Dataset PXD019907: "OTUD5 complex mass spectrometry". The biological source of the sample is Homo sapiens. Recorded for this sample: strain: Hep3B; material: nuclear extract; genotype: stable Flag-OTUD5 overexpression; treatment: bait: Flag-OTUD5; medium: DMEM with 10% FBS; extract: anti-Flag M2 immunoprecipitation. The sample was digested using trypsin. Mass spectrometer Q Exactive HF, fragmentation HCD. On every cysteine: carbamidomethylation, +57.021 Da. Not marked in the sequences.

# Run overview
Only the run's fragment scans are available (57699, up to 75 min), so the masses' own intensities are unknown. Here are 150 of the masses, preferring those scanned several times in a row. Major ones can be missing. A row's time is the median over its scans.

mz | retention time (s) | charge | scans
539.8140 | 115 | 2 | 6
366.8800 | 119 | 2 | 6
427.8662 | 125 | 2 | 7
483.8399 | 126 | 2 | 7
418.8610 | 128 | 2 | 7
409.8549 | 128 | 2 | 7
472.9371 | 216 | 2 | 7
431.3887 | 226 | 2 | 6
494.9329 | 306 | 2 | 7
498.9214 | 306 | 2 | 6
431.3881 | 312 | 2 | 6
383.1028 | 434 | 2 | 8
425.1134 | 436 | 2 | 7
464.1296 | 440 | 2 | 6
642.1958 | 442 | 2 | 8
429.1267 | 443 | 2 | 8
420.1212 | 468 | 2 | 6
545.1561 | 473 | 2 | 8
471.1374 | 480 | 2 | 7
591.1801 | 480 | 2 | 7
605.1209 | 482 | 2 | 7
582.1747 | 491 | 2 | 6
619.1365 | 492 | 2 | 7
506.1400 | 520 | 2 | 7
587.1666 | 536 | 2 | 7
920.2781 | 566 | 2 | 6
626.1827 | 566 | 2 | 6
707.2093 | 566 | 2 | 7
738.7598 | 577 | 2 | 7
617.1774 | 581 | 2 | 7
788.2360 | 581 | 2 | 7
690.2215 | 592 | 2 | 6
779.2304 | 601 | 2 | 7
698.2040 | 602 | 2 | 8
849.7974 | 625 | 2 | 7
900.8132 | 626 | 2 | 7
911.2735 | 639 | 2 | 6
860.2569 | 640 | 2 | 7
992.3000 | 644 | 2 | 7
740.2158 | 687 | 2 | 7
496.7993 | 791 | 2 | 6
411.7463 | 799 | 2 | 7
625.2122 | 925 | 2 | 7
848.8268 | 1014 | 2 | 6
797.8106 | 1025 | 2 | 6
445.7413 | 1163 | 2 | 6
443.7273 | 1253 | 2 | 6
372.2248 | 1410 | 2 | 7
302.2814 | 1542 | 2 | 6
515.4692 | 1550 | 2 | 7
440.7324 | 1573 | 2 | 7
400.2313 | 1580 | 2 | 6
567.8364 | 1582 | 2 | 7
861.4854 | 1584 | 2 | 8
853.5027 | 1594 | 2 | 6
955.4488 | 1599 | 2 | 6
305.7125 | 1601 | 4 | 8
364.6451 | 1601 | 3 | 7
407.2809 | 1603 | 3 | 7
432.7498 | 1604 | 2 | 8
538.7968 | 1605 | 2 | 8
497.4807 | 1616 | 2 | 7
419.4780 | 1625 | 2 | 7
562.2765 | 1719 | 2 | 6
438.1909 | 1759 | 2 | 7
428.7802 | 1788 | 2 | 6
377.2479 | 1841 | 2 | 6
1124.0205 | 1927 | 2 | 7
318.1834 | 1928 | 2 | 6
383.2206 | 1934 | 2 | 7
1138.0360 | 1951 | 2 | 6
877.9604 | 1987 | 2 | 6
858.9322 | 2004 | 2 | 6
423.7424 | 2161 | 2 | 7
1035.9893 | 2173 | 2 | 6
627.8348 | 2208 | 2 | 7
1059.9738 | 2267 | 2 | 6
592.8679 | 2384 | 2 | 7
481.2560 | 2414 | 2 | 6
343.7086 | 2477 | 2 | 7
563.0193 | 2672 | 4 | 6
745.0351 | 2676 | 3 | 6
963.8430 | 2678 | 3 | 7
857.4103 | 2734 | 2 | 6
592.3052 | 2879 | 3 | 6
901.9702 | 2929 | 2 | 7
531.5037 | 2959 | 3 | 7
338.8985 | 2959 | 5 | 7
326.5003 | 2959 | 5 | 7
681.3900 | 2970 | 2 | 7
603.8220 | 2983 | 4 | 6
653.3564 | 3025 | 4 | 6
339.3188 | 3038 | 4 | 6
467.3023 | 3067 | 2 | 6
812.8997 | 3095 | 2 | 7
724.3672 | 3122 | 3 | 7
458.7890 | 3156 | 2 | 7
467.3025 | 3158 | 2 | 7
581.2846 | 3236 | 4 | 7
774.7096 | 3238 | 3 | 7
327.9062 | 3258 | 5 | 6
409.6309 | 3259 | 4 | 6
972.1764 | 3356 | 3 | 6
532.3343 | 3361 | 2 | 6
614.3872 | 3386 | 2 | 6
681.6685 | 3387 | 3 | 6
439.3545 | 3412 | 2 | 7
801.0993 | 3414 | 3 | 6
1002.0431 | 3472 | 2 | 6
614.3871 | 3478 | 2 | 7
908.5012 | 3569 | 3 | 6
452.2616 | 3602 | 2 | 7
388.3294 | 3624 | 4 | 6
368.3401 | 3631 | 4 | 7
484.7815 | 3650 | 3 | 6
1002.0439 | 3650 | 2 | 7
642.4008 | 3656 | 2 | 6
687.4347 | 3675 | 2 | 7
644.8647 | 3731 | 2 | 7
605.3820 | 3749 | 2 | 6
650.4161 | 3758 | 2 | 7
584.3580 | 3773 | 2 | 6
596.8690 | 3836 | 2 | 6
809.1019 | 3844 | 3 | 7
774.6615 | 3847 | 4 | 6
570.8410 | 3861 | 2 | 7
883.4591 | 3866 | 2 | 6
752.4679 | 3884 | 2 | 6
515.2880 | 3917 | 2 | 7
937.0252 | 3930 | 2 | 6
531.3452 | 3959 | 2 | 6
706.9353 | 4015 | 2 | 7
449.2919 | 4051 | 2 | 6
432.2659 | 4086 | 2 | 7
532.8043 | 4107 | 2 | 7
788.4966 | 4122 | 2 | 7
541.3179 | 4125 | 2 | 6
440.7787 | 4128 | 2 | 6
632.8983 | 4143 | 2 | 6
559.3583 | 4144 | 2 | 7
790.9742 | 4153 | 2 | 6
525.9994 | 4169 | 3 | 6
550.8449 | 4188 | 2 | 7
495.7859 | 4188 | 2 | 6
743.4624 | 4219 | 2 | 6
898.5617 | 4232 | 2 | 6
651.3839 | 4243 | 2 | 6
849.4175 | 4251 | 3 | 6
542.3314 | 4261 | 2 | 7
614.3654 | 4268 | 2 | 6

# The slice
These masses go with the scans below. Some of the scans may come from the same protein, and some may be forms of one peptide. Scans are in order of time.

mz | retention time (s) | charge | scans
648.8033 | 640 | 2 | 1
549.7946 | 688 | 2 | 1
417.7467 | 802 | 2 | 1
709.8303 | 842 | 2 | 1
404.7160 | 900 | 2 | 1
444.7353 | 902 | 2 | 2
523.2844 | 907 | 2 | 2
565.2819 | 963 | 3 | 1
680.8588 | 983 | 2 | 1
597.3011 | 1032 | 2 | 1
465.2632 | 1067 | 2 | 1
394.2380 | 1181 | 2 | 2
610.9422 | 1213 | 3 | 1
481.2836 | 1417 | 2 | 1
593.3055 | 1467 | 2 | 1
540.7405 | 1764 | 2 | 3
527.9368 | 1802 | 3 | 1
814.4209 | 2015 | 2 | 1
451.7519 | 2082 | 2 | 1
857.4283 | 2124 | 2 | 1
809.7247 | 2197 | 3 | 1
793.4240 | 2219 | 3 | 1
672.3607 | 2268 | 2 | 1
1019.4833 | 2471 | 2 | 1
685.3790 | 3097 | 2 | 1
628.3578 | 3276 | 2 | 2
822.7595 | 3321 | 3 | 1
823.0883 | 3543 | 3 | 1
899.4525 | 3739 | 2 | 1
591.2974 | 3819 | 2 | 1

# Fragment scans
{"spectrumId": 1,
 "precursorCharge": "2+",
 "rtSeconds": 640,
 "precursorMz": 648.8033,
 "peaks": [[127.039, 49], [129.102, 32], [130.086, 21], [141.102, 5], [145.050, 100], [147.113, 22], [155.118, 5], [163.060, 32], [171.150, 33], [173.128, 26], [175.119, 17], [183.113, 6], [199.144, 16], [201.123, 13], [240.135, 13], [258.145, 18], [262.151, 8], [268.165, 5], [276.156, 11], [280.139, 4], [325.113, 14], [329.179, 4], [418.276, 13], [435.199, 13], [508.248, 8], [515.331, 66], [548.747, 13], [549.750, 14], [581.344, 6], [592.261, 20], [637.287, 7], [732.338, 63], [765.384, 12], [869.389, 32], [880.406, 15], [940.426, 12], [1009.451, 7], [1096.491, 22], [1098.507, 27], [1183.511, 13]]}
Explained peaks: 129.102 y(1)-H2O | 173.128 a(2) | 1096.491 y(9) | 147.113 y(1) | 130.086 y(1)-NH3 | 592.261 y(10)++ | 258.145 y(2)-H2O | 880.406 y(7) | 201.123 b(2) | 1183.511 y(10) | 548.747 y(9)++ | 765.384 y(6) | 276.156 y(2) | 508.248 y(4) | 637.287 y(5) | 1009.451 y(8) | 183.113 b(2)-H2O
Peptide call: LSSEDKETMEK, 0.99

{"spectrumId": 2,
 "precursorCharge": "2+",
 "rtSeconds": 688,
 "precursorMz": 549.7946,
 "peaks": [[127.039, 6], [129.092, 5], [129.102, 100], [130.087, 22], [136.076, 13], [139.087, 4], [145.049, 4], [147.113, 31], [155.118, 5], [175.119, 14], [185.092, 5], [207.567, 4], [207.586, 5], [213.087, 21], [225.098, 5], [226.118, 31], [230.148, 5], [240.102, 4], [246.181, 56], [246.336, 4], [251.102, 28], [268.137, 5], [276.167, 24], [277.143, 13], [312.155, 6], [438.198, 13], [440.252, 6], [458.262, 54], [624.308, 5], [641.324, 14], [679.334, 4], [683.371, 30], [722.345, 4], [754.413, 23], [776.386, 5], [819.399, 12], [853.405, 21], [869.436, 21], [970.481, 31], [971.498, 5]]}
Explained peaks: 129.102 y(1)-H2O | 246.181 y(2) | 458.262 y(4) | 147.113 y(1) | 226.118 internal PQ | 970.481 y(9) | 683.371 y(6) | 754.413 y(7) | 130.087 y(1)-NH3 | 213.087 internal PD | 853.405 b(8) | 869.436 y(8) | 641.324 b(6) | 438.198 internal PQPD | 312.155 internal PDV | 440.252 y(4)-H2O | 185.092 internal PD-CO | 230.148 b(2)
Peptide call: KTDAPQPDVK, 0.99

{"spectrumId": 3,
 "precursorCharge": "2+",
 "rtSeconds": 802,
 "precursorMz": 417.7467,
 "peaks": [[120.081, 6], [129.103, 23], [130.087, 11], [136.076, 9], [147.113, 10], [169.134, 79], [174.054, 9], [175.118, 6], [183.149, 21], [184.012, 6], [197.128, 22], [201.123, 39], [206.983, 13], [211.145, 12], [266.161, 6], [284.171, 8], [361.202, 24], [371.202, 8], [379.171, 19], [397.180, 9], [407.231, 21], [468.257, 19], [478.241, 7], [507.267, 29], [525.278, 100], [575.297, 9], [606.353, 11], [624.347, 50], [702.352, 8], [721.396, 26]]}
Explained peaks: 525.278 y(5) | 169.134 internal PV-CO | 624.347 y(6) | 507.267 y(5)-H2O | 721.396 y(7) | 361.202 y(7)++ | 129.103 y(1)-H2O | 197.128 internal PV | 183.149 a(2) | 379.171 internal GPSH | 468.257 y(4) | 211.145 b(2) | 130.087 y(1)-NH3 | 147.113 y(1) | 575.297 internal PVGPSH | 284.171 y(2) | 371.202 y(3) | 266.161 y(2)-H2O
Peptide call: LPVGPSHK, 0.99

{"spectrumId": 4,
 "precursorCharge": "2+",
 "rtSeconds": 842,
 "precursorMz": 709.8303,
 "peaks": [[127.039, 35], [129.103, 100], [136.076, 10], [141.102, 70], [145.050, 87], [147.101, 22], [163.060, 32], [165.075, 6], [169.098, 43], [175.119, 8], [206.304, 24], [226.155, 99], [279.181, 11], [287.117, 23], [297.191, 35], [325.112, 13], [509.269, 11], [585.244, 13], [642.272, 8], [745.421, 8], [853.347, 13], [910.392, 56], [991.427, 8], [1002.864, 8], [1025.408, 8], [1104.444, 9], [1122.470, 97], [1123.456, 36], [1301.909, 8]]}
Explained peaks: 226.155 internal PK | 1122.470 y(13) | 141.102 a(2) | 910.392 y(11) | 169.098 b(2) | 297.191 b(3) | 287.117 y(2) | 853.347 y(10) | 585.244 y(6) | 279.181 b(3)-H2O | 509.269 b(5) | 1104.444 y(13)-H2O | 642.272 y(7) | 1025.408 y(12)
Peptide call: APKPDGPGGGPGGSHM, 0.99

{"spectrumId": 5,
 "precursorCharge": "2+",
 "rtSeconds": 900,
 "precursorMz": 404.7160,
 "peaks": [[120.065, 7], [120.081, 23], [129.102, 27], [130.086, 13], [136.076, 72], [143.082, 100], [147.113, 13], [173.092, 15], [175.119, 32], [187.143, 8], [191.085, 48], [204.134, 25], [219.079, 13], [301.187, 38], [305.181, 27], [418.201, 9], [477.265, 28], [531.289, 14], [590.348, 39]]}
Explained peaks: 191.085 a(2) | 590.348 y(6) | 477.265 y(5) | 129.102 y(1)-H2O | 305.181 y(3) | 204.134 y(2) | 147.113 y(1) | 219.079 b(2) | 130.086 y(1)-NH3
Peptide call: SMIATTGK, 0.99

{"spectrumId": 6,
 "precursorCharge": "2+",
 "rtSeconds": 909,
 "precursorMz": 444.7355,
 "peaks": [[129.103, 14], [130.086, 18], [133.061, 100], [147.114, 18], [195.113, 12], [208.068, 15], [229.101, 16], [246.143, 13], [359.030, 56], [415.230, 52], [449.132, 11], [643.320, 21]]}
Explained peaks: 133.061 y(1) | 415.230 b(4) | 643.320 b(6) | 229.101 internal PM | 246.143 y(2)
Peptide call: KTGQPMIN, 0.75

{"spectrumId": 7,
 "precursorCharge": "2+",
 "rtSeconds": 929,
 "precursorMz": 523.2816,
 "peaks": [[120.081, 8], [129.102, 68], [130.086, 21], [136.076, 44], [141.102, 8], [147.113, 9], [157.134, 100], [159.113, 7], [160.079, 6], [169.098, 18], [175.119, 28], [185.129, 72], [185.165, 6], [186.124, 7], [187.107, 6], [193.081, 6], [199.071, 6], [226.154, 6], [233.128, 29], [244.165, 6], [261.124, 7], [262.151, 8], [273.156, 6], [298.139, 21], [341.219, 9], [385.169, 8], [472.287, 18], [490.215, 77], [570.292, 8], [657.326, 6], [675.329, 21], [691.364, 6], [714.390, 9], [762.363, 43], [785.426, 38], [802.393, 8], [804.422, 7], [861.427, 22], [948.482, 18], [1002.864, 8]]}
Explained peaks: 157.134 a(2) | 490.215 y(5) | 185.129 b(2) | 762.363 y(8) | 861.427 y(9) | 298.139 internal PAE | 675.329 y(7) | 169.098 internal PA | 141.102 internal PA-CO | 385.169 internal PAES | 186.124 internal GK | 159.113 internal VS-CO | 187.107 internal VS | 273.156 internal SGK | 193.081 y(2) | 657.326 y(7)-H2O | 226.154 internal KP
Peptide call: ALVSGKPAESS, 0.99

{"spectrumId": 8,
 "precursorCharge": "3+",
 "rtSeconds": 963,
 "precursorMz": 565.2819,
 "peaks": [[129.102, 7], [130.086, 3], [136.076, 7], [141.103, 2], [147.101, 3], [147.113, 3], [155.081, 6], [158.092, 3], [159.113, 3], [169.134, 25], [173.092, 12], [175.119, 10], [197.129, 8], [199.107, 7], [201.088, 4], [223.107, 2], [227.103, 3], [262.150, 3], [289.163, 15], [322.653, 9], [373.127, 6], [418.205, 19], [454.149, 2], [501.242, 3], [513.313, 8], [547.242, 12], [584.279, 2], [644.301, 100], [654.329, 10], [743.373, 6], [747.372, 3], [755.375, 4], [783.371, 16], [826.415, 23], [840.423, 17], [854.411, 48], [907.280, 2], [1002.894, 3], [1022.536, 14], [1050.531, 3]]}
Explained peaks: 644.301 y(6) | 854.411 b(10) | 169.134 internal PV-CO | 826.415 a(10) | 418.205 y(4) | 840.423 y(8) | 783.371 b(9) | 289.163 y(3) | 1022.536 a(12) | 547.242 y(5) | 173.092 a(2) | 175.119 y(1) | 322.653 y(6)++ | 197.129 internal PV | 199.107 internal PE-CO | 155.081 internal PG | 743.373 y(7) | 201.088 b(2) | 755.375 a(9) | 227.103 internal PE | 158.092 y(1)-NH3 | 747.372 y(16)++ | 1050.531 b(12) | 501.242 b(5)
Peptide call: AEGSRPGGAAPVPEEGGR, 0.99

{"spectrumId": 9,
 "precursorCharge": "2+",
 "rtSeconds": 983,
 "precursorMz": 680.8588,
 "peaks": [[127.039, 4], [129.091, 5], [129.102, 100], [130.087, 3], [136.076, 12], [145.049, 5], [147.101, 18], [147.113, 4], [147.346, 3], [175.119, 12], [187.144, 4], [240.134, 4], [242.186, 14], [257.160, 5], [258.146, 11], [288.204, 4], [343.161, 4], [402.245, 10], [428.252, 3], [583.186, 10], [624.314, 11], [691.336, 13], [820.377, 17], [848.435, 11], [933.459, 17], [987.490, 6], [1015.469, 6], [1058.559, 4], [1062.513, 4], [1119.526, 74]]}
Explained peaks: 1119.526 y(10) | 820.377 y(7) | 933.459 y(8) | 242.186 b(2) | 691.336 y(6) | 175.119 y(1) | 624.314 y(11)++ | 402.245 y(3) | 257.160 y(2)-NH3 | 1062.513 y(9) | 343.161 internal DQV | 428.252 b(4)
Peptide call: LKGELESSDQVR, 0.99

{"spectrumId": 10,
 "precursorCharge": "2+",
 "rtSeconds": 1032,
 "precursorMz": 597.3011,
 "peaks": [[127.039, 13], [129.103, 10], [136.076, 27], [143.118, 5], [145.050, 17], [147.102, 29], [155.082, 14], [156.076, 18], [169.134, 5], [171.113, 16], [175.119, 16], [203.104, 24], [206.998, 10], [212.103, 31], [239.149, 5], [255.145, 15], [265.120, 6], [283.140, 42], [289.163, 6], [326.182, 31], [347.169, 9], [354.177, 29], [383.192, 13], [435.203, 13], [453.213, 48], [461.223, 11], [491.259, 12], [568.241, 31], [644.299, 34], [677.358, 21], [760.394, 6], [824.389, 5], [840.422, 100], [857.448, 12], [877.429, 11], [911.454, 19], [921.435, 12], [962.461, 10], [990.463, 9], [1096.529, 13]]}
Relative to scan 8, this peptide measures about 500.24 Da lighter. Shared peaks include scan 8's y(1), y(3), y(6) and y(8). Shifted by that mass: that scan's b(9) to 283.140 (b(4) here), b(10) to 354.177 (b(5) here).
Explained peaks: 840.422 y(8) | 283.140 b(4) | 644.299 y(6) | 212.103 b(3) | 326.182 a(5) | 354.177 b(5) | 911.454 y(9) | 175.119 y(1) | 255.145 a(4) | 155.082 b(2) | 1096.529 y(12) | 962.461 b(11) | 289.163 y(3)
Peptide call: PGGAAPVPEEGGR, 0.99

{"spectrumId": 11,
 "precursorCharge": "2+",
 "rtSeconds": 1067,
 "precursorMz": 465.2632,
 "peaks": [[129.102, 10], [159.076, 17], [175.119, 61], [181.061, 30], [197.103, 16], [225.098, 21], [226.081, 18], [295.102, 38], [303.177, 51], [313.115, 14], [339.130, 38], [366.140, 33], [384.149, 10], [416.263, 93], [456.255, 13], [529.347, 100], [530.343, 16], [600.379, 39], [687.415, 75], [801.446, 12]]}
Explained peaks: 529.347 y(4) | 416.263 y(3) | 687.415 y(6) | 175.119 y(1) | 303.177 y(2) | 600.379 y(5) | 225.098 b(2)-H2O | 226.081 b(2)-NH3 | 159.076 internal SA | 313.115 b(3)-NH3 | 456.255 precursor-H2O++ | 801.446 y(7) | 384.149 b(4)-NH3
Peptide call: QNSALLQR, 0.99

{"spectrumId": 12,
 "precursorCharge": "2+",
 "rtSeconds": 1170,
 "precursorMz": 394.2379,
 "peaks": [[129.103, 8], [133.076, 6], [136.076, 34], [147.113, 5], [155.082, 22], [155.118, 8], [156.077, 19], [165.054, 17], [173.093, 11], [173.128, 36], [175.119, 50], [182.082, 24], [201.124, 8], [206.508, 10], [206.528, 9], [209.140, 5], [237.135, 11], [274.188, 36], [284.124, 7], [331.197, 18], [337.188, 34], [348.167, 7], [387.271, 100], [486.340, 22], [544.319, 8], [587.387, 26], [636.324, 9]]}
Explained peaks: 387.271 y(3) | 175.119 y(1) | 173.128 internal TV-CO | 274.188 y(2) | 587.387 y(5) | 486.340 y(4) | 173.093 a(2) | 201.124 internal TV | 284.124 b(3)-H2O
Peptide call: EATVLVR, 0.99

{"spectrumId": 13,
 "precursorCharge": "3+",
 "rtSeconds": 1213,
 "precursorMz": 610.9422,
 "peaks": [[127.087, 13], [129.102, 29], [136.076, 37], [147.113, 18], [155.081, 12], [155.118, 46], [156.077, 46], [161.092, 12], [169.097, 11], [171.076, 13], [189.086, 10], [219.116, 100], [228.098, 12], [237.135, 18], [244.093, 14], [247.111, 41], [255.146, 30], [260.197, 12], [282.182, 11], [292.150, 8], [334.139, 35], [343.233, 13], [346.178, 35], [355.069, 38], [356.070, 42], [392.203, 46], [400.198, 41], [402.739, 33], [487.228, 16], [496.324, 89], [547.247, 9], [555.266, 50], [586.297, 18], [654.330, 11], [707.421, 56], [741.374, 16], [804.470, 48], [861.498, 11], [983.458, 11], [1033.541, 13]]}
Explained peaks: 219.116 a(2) | 555.266 y(4) | 156.077 y(1) | 392.203 y(3) | 400.198 internal VYH | 247.111 b(2) | 136.076 Y immonium | 346.178 b(3) | 255.146 y(2) | 237.135 y(2)-H2O | 487.228 internal SVYH | 741.374 y(6) | 282.182 b(3)-CH4SO | 983.458 y(9) | 654.330 y(5)
Peptide call: M[+15.9949]VVNEGSDGGQSVYHVH, 0.99

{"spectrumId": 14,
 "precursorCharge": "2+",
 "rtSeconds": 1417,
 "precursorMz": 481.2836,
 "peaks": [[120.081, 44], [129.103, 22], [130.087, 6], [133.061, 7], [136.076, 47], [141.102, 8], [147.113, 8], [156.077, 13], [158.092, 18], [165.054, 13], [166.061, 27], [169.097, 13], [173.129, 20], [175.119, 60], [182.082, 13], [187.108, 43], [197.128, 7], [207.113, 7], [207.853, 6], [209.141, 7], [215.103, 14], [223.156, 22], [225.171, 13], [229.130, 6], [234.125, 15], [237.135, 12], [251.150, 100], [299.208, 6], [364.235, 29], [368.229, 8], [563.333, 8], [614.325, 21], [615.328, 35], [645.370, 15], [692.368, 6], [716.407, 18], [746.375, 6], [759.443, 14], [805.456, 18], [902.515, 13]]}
Explained peaks: 175.119 y(1) | 120.081 F immonium | 716.407 b(6) | 805.456 y(7) | 158.092 y(1)-NH3 | 645.370 b(5) | 563.333 y(5) | 229.130 y(2)-NH3 | 692.368 y(6)
Peptide call: RLEFVAAR, 0.99

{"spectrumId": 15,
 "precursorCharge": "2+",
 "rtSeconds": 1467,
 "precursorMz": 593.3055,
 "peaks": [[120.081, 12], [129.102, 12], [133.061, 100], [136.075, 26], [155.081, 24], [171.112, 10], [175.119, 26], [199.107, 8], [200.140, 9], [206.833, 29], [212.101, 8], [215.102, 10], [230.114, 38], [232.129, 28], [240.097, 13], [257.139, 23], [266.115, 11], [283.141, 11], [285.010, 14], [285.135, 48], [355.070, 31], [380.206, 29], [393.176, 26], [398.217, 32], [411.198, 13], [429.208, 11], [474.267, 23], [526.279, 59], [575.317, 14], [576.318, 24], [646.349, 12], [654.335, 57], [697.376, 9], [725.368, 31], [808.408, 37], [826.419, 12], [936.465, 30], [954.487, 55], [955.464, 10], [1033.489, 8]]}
Explained peaks: 133.061 y(1) | 526.279 b(4) | 654.335 b(5) | 954.487 b(8) | 285.135 b(2) | 230.114 internal TQ | 808.408 b(7)-H2O | 398.217 b(3) | 725.368 b(6) | 936.465 b(8)-H2O | 380.206 b(3)-H2O | 232.129 y(2) | 257.139 a(2) | 826.419 b(7) | 120.081 F immonium | 429.208 internal QQAT | 215.102 y(2)-NH3 | 697.376 a(6) | 212.101 internal TQ-H2O
Peptide call: HFLQQATQVN, 0.99

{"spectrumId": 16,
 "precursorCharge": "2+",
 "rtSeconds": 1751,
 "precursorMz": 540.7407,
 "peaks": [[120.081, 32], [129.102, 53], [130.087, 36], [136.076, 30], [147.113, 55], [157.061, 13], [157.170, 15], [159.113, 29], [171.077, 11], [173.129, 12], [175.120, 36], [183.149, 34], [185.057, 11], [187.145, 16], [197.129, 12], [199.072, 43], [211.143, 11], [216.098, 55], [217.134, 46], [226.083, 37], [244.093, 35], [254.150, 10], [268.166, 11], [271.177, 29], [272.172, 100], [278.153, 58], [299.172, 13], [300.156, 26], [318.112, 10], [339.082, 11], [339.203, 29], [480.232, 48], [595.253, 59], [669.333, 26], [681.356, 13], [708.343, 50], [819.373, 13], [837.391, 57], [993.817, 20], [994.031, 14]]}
Explained peaks: 595.253 y(5) | 278.153 y(2) | 837.391 y(7) | 147.113 y(1) | 216.098 a(2) | 129.102 y(1)-H2O | 708.343 y(6) | 480.232 y(4) | 226.083 b(2)-H2O | 130.087 y(1)-NH3 | 244.093 b(2) | 300.156 internal LDA | 819.373 y(7)-H2O | 318.112 internal DAM
Peptide call: NEELDAMMK, 0.99

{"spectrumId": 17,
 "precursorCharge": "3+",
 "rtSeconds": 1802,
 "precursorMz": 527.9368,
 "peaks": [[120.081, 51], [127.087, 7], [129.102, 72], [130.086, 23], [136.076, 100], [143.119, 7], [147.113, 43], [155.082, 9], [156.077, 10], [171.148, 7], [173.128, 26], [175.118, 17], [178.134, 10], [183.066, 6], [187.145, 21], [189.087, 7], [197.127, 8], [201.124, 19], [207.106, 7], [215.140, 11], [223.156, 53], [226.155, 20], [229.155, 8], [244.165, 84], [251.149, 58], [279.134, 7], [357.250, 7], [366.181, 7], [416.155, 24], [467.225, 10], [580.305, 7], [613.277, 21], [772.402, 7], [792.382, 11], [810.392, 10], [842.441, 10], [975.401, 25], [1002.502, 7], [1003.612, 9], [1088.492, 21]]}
Explained peaks: 136.076 Y immonium | 244.165 y(2) | 129.102 y(1)-H2O | 251.149 b(2) | 223.156 a(2) | 147.113 y(1) | 416.155 internal HYD | 130.086 y(1)-NH3 | 613.277 b(10)++ | 187.145 internal TL-CO | 226.155 y(2)-H2O | 215.140 internal TL | 792.382 b(7)-H2O | 467.225 b(4) | 810.392 b(7) | 197.127 internal TL-H2O | 366.181 b(3) | 1002.502 y(8) | 772.402 y(6) | 580.305 b(5) | 357.250 y(3)
Peptide call: HLDTLTEHYDIPK, 0.99

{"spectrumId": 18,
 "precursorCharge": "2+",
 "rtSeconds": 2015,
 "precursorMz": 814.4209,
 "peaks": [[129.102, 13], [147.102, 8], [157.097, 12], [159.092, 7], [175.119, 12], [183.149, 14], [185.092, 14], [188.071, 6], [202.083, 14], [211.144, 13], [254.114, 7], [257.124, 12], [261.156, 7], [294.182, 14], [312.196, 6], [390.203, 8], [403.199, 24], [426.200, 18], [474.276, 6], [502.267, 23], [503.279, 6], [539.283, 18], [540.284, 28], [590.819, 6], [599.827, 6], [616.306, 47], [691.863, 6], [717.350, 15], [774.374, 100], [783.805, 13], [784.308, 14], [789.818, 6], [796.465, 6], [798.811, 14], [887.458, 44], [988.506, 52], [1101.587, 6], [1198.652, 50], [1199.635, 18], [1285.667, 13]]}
Explained peaks: 774.374 y(7) | 988.506 y(9) | 1198.652 y(11) | 616.306 y(5) | 887.458 y(8) | 717.350 y(6) | 185.092 internal SP | 183.149 internal PL-CO | 1285.667 y(12) | 211.144 internal PL | 175.119 y(1) | 157.097 internal SP-CO | 390.203 y(3) | 599.827 y(11)++ | 1101.587 y(10) | 691.863 y(13)++ | 590.819 y(11)-H2O++
Peptide call: ASSPSPLTIGTPESQR, 0.99

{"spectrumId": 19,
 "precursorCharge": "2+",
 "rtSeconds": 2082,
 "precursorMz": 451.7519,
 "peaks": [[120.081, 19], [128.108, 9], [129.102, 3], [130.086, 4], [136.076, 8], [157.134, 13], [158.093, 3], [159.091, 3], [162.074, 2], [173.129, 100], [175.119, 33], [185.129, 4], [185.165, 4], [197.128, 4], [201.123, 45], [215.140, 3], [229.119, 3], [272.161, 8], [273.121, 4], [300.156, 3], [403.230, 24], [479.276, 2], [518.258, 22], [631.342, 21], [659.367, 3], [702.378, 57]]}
Explained peaks: 173.129 a(2) | 702.378 y(6) | 201.123 b(2) | 175.119 y(1) | 403.230 y(3) | 518.258 y(4) | 631.342 y(5) | 157.134 internal LA-CO | 272.161 b(3) | 185.129 internal LA | 273.121 y(2)-NH3 | 229.119 internal LD | 158.093 y(1)-NH3 | 300.156 internal ALD
Peptide call: SLALDIDR, 0.99

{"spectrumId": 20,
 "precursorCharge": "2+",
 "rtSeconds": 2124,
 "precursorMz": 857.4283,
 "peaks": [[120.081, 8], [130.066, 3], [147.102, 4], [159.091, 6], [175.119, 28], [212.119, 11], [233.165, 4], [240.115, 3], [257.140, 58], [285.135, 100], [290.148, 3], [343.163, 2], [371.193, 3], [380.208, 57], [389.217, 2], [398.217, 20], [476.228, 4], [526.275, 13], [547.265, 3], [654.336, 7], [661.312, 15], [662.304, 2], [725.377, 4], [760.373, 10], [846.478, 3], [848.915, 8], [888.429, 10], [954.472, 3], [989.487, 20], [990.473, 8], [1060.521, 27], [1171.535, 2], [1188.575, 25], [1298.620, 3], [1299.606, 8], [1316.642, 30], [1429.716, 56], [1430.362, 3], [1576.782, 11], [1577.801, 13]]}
Against scan 15, this peptide measures about 528.25 Da heavier. The peaks in common include that scan's b(2), b(3), b(4), b(5), b(6) and b(8). Shifted by that mass: scan 15's y(1) to 661.312 (y(5) here), y(2) to 760.373 (y(6) here).
Explained peaks: 285.135 b(2) | 257.140 a(2) | 380.208 b(3)-H2O | 1429.716 y(12) | 1316.642 y(11) | 175.119 y(1) | 1060.521 y(9) | 1188.575 y(10) | 398.217 b(3) | 989.487 y(8) | 661.312 y(5) | 526.275 b(4) | 1576.782 y(13) | 888.429 y(7) | 760.373 y(6) | 848.915 precursor-NH3++ | 120.081 F immonium | 1299.606 y(11)-NH3 | 654.336 b(5) | 159.091 W immonium | 476.228 y(3) | 725.377 b(6) | 954.472 b(8) | 547.265 y(4) | 1298.620 y(11)-H2O | 290.148 y(2) | 1171.535 y(10)-NH3 | 389.217 internal FLQ
Peptide call: HFLQQATQVNAWDR, 0.99

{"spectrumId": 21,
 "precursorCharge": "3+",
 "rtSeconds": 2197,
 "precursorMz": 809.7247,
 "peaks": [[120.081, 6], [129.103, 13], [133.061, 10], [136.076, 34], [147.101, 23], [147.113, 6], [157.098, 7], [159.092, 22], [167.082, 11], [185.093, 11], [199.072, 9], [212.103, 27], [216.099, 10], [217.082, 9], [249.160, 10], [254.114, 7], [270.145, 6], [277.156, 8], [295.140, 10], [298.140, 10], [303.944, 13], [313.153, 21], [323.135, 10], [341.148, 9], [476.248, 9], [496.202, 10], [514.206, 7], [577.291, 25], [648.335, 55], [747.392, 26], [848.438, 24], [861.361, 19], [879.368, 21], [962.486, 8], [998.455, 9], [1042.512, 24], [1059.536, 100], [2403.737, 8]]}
Explained peaks: 1059.536 y(10) | 648.335 y(6) | 136.076 Y immonium | 212.103 internal PN | 747.392 y(7) | 577.291 y(5) | 848.438 y(8) | 1042.512 y(10)-NH3 | 879.368 b(8)-H2O | 129.103 y(1)-H2O | 167.082 internal PS-H2O | 185.093 internal PS | 216.099 internal NT | 298.140 b(3)-H2O | 476.248 y(4) | 217.082 b(2) | 199.072 b(2)-H2O | 962.486 y(9) | 514.206 b(5)-H2O | 157.098 internal PS-CO | 147.113 y(1)
Peptide call: ESVTDYTTPSSSLPNTVATNNTK, 0.90

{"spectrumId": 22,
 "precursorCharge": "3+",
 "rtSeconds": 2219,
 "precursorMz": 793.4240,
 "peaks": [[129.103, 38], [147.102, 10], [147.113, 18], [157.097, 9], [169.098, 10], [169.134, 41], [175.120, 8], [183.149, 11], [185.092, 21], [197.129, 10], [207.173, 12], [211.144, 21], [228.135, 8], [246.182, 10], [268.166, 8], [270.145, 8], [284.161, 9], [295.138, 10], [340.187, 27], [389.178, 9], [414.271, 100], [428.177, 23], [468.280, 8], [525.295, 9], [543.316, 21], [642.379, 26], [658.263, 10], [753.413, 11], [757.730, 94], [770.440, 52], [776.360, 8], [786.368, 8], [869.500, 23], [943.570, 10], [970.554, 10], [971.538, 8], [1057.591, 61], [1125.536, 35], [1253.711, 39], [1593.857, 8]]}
Explained peaks: 414.271 y(4) | 1057.591 y(10) | 770.440 y(7) | 169.134 internal PV-CO | 1253.711 y(12) | 129.103 y(1)-H2O | 1125.536 b(10) | 340.187 internal PLE | 642.379 y(6) | 428.177 b(4) | 869.500 y(8) | 185.092 b(2) | 543.316 y(5) | 211.144 internal PL | 147.113 y(1) | 183.149 internal PL-CO | 753.413 y(7)-NH3 | 970.554 y(9) | 295.138 b(3)-H2O | 658.263 b(6) | 197.129 internal PV | 169.098 internal PA | 246.182 y(2) | 284.161 internal PVS | 525.295 y(5)-H2O | 157.097 a(2) | 468.280 internal EKPL | 786.368 b(7) | 228.135 internal VQ | 268.166 internal PAV
Peptide call: PSQDTEKPLEPVSTVQVEPAVK, 0.99

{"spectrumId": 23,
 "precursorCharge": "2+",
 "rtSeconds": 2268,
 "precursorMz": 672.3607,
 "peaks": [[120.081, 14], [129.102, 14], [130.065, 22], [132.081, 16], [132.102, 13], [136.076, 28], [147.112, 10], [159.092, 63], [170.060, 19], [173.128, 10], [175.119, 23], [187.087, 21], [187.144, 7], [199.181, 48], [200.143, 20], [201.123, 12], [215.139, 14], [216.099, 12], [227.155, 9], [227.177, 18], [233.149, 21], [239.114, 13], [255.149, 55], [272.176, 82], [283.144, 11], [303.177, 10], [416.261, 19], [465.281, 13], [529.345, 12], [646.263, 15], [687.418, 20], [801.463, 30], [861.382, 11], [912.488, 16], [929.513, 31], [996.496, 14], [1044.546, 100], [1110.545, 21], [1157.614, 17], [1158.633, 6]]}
Against scan 11, the neutral mass is about 414.19 Da heavier. The peaks in common include that scan's y(1), y(2), y(3), y(4), y(6) and y(7).
Explained peaks: 1044.546 y(9) | 272.176 a(2) | 159.092 W immonium | 199.181 internal LL-CO | 929.513 y(8) | 801.463 y(7) | 175.119 y(1) | 687.418 y(6) | 416.261 y(3) | 227.177 internal LL | 1157.614 y(10) | 912.488 y(8)-NH3 | 529.345 y(4) | 303.177 y(2)
Peptide call: WIDQNSALLQR, 0.99

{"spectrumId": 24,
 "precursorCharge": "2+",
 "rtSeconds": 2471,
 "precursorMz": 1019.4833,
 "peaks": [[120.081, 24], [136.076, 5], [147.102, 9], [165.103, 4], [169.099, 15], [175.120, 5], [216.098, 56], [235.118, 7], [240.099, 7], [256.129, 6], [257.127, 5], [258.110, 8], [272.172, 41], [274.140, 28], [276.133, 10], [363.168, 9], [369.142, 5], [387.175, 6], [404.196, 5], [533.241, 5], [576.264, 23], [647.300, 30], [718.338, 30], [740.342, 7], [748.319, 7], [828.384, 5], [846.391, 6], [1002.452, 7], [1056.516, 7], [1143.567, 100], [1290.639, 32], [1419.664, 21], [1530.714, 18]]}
Explained peaks: 1143.567 y(11) | 216.098 b(2) | 1290.639 y(12) | 718.338 y(7) | 647.300 y(6) | 120.081 F immonium | 576.264 y(5) | 1419.664 y(13) | 1530.714 y(14)-NH3 | 276.133 internal QF | 363.168 b(3) | 258.110 internal QE | 240.099 internal QE-H2O | 748.319 b(6) | 846.391 y(8) | 828.384 y(8)-H2O | 404.196 internal QFQ | 257.127 internal QQ
Peptide call: SQFQQEFPSLQAAGDQEK, 0.99

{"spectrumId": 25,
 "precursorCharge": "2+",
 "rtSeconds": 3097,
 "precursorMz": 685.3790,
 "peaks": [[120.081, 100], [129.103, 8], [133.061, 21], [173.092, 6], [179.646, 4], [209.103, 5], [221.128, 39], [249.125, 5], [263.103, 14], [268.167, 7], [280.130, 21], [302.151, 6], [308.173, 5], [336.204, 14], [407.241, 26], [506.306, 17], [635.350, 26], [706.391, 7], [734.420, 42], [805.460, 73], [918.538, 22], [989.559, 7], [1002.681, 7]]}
Explained peaks: 120.081 F immonium | 805.460 b(8) | 734.420 b(7) | 221.128 internal TF-CO | 407.241 b(4) | 635.350 b(6) | 918.538 b(9) | 280.130 y(2) | 133.061 y(1) | 506.306 b(5) | 263.103 y(2)-NH3 | 336.204 b(3) | 173.092 internal AT | 249.125 internal TF | 209.103 internal HA | 308.173 internal VHA
Peptide call: VVHAVEVALATFN, 0.99

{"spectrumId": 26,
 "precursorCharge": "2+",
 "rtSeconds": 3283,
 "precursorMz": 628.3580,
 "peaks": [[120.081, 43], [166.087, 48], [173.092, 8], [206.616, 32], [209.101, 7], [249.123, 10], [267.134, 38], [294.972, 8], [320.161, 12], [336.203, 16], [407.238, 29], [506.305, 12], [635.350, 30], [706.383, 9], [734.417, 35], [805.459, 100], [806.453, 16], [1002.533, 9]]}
Against scan 25, this peptide measures about 114.04 Da lighter. The peaks in common include that scan's b(3), b(4), b(5), b(6), b(7) and b(8). Moved by the same mass: scan 25's y(2) to 166.087 (y(1) here).
Explained peaks: 805.459 b(8) | 166.087 y(1) | 120.081 F immonium | 267.134 y(2) | 734.417 b(7) | 635.350 b(6) | 407.238 b(4) | 336.203 b(3) | 506.305 b(5) | 320.161 y(3)-H2O | 249.123 y(2)-H2O | 173.092 internal AT | 209.101 internal HA
Peptide call: VVHAVEVALATF, 0.99

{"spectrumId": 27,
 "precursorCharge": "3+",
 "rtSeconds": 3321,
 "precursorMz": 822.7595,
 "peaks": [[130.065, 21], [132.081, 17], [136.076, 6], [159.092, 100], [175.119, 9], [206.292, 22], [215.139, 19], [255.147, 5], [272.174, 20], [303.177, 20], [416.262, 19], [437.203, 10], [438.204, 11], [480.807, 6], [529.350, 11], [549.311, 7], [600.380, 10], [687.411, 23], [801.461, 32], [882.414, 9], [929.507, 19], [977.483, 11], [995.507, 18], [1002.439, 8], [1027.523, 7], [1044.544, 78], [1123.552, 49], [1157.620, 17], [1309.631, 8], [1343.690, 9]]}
Relative to scan 23, the neutral mass is about 1122.55 Da heavier. The peaks in common include scan 23's y(2), y(3), y(4), y(6), y(7), y(8), y(9) and y(10).
Explained peaks: 159.092 W immonium | 1044.544 y(9) | 1123.552 b(10) | 801.461 y(7) | 687.411 y(6) | 303.177 y(2) | 929.507 y(8) | 416.262 y(3) | 995.507 b(9) | 1157.620 y(10) | 977.483 b(9)-H2O | 529.350 y(4) | 600.380 y(5) | 1343.690 y(11) | 175.119 y(1) | 882.414 b(8) | 1309.631 b(11) | 1027.523 y(9)-NH3 | 549.311 b(5)
Peptide call: ILNAHMDSLQWIDQNSALLQR, 0.99

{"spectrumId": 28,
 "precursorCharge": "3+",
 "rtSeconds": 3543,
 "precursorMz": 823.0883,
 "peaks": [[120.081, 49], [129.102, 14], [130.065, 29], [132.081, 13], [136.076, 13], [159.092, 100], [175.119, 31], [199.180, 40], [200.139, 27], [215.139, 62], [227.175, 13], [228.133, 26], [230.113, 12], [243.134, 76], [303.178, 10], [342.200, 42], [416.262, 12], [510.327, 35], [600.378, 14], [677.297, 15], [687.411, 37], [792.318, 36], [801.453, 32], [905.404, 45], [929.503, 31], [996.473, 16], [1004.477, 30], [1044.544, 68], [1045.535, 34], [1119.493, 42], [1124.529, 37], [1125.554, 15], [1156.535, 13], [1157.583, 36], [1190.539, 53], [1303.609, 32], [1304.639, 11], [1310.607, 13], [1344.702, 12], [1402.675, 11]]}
Compared with scan 27, the neutral mass is about 0.99 Da heavier. Shared peaks include that scan's y(1), y(2), y(3), y(5), y(6), y(7), y(8) and y(9). Moved by the same mass: scan 27's b(9) to 996.473, b(10) to 1124.529, b(11) to 1310.607.
Explained peaks: 159.092 W immonium | 1044.544 y(9) | 342.200 b(3) | 199.180 a(2) | 687.411 y(6) | 1124.529 b(10) | 801.453 y(7) | 929.503 y(8) | 175.119 y(1) | 996.473 b(9) | 600.378 y(5) | 227.175 b(2) | 1310.607 b(11) | 416.262 y(3) | 303.178 y(2)
Peptide call: ILN[+0.9840]AHMDSLQWIDQNSALLQR, 0.95

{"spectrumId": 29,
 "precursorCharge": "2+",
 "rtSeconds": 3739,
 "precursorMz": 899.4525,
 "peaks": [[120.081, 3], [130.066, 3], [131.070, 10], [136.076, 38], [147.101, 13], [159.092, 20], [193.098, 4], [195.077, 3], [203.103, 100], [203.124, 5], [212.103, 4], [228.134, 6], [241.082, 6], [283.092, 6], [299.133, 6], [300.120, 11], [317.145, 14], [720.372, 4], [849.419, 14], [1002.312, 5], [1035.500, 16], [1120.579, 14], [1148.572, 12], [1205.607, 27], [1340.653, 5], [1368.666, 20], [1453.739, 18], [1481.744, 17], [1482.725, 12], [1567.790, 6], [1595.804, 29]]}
Explained peaks: 1205.607 b(10) | 1453.739 y(12) | 1567.790 y(13) | 203.124 a(2) | 120.081 F immonium
Peptide call: MVNFTVDQ[+0.9840]IRAIM[+15.9949]DK, 0.35

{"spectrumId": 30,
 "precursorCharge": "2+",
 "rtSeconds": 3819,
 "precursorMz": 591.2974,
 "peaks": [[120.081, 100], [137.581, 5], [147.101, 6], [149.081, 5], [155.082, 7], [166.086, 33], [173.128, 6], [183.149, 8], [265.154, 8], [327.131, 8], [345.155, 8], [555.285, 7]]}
Explained peaks: 120.081 F immonium | 166.086 y(1) | 327.131 b(4)-H2O | 265.154 y(2) | 155.082 internal GP | 555.285 b(6)
Peptide call: EASGPINFTVF, 0.80

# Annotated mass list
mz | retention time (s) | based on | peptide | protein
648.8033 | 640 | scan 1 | LSSEDKETMEK | HSPA5
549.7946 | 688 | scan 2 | KTDAPQPDVK | CANX
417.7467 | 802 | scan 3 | LPVGPSHK | NDUFA7
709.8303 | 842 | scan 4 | APKPDGPGGGPGGSHM | FUS
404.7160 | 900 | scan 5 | SMIATTGK | PRRC2C
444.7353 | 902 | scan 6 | KTGQPMIN (uncertain) | FUS, if the peptide is right
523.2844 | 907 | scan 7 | ALVSGKPAESS | NDUFA7
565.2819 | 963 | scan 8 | AEGSRPGGAAPVPEEGGR | RAB34
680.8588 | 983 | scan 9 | LKGELESSDQVR | RRBP1
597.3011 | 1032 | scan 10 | PGGAAPVPEEGGR | RAB34
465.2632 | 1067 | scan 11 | QNSALLQR | NUP62
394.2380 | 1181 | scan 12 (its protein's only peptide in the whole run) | EATVLVR | CNTN2 (rests on one peptide)
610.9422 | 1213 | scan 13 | M[+15.9949]VVNEGSDGGQSVYHVH | HINT1
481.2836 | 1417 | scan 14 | RLEFVAAR | PVR
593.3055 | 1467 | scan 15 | HFLQQATQVN | NUP62
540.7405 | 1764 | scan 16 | NEELDAMMK | MYL11
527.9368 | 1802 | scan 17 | HLDTLTEHYDIPK | FAM32A
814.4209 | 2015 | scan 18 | ASSPSPLTIGTPESQR | DCP1A
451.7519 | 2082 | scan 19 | SLALDIDR | BET1L
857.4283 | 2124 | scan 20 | HFLQQATQVNAWDR | NUP62
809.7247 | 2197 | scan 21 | ESVTDYTTPSSSLPNTVATNNTK | PRRC2C
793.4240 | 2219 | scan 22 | PSQDTEKPLEPVSTVQVEPAVK | PRRC2C
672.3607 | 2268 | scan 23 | WIDQNSALLQR | NUP62
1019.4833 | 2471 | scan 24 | SQFQQEFPSLQAAGDQEK | PRRC2C
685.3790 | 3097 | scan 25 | VVHAVEVALATFN | AHSG of Bos taurus, a contaminant
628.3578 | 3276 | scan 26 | VVHAVEVALATF | AHSG of Bos taurus, a contaminant
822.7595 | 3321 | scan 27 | ILNAHMDSLQWIDQNSALLQR | NUP62
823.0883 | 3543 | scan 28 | ILN[+0.9840]AHMDSLQWIDQNSALLQR | NUP62
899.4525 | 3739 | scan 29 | MVNFTVDQ[+0.9840]IRAIM[+15.9949]DK (only a guess) | EEF2, if the peptide is right
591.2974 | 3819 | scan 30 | EASGPINFTVF (uncertain) | MYL11, if the peptide is right

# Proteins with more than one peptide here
- Scans 3 and 7: 2 peptides of NADH dehydrogenase [ubiquinone] 1 alpha subcomplex subunit 7 (NDUFA7, O95182). These scans cover residues 41-48 and 75-85 of its 113 residues.
- Scans 5, 21, 22 and 24: 4 peptides of Protein PRRC2C (PRRC2C, Q9Y520). These scans cover residues 137-154, 1099-1120, 2185-2207 and 2647-2654 of its 2896 residues.
- Scans 8 and 10: 2 peptides of Ras-related protein Rab-34, isoform NARR (RAB34, P0DI83). These scans cover residues 155-172 of its 198 residues.
- Scans 11, 15, 20, 23, 27 and 28: 5 peptides of Nuclear pore glycoprotein p62 (NUP62, P37198). These scans cover residues 350-363 and 477-497 of its 522 residues.
- Scans 25 and 26: 2 peptides of Alpha-2-HS-glycoprotein (AHSG, P12763, Bos taurus), a common contaminant. These scans cover residues 160-172 of its 359 residues.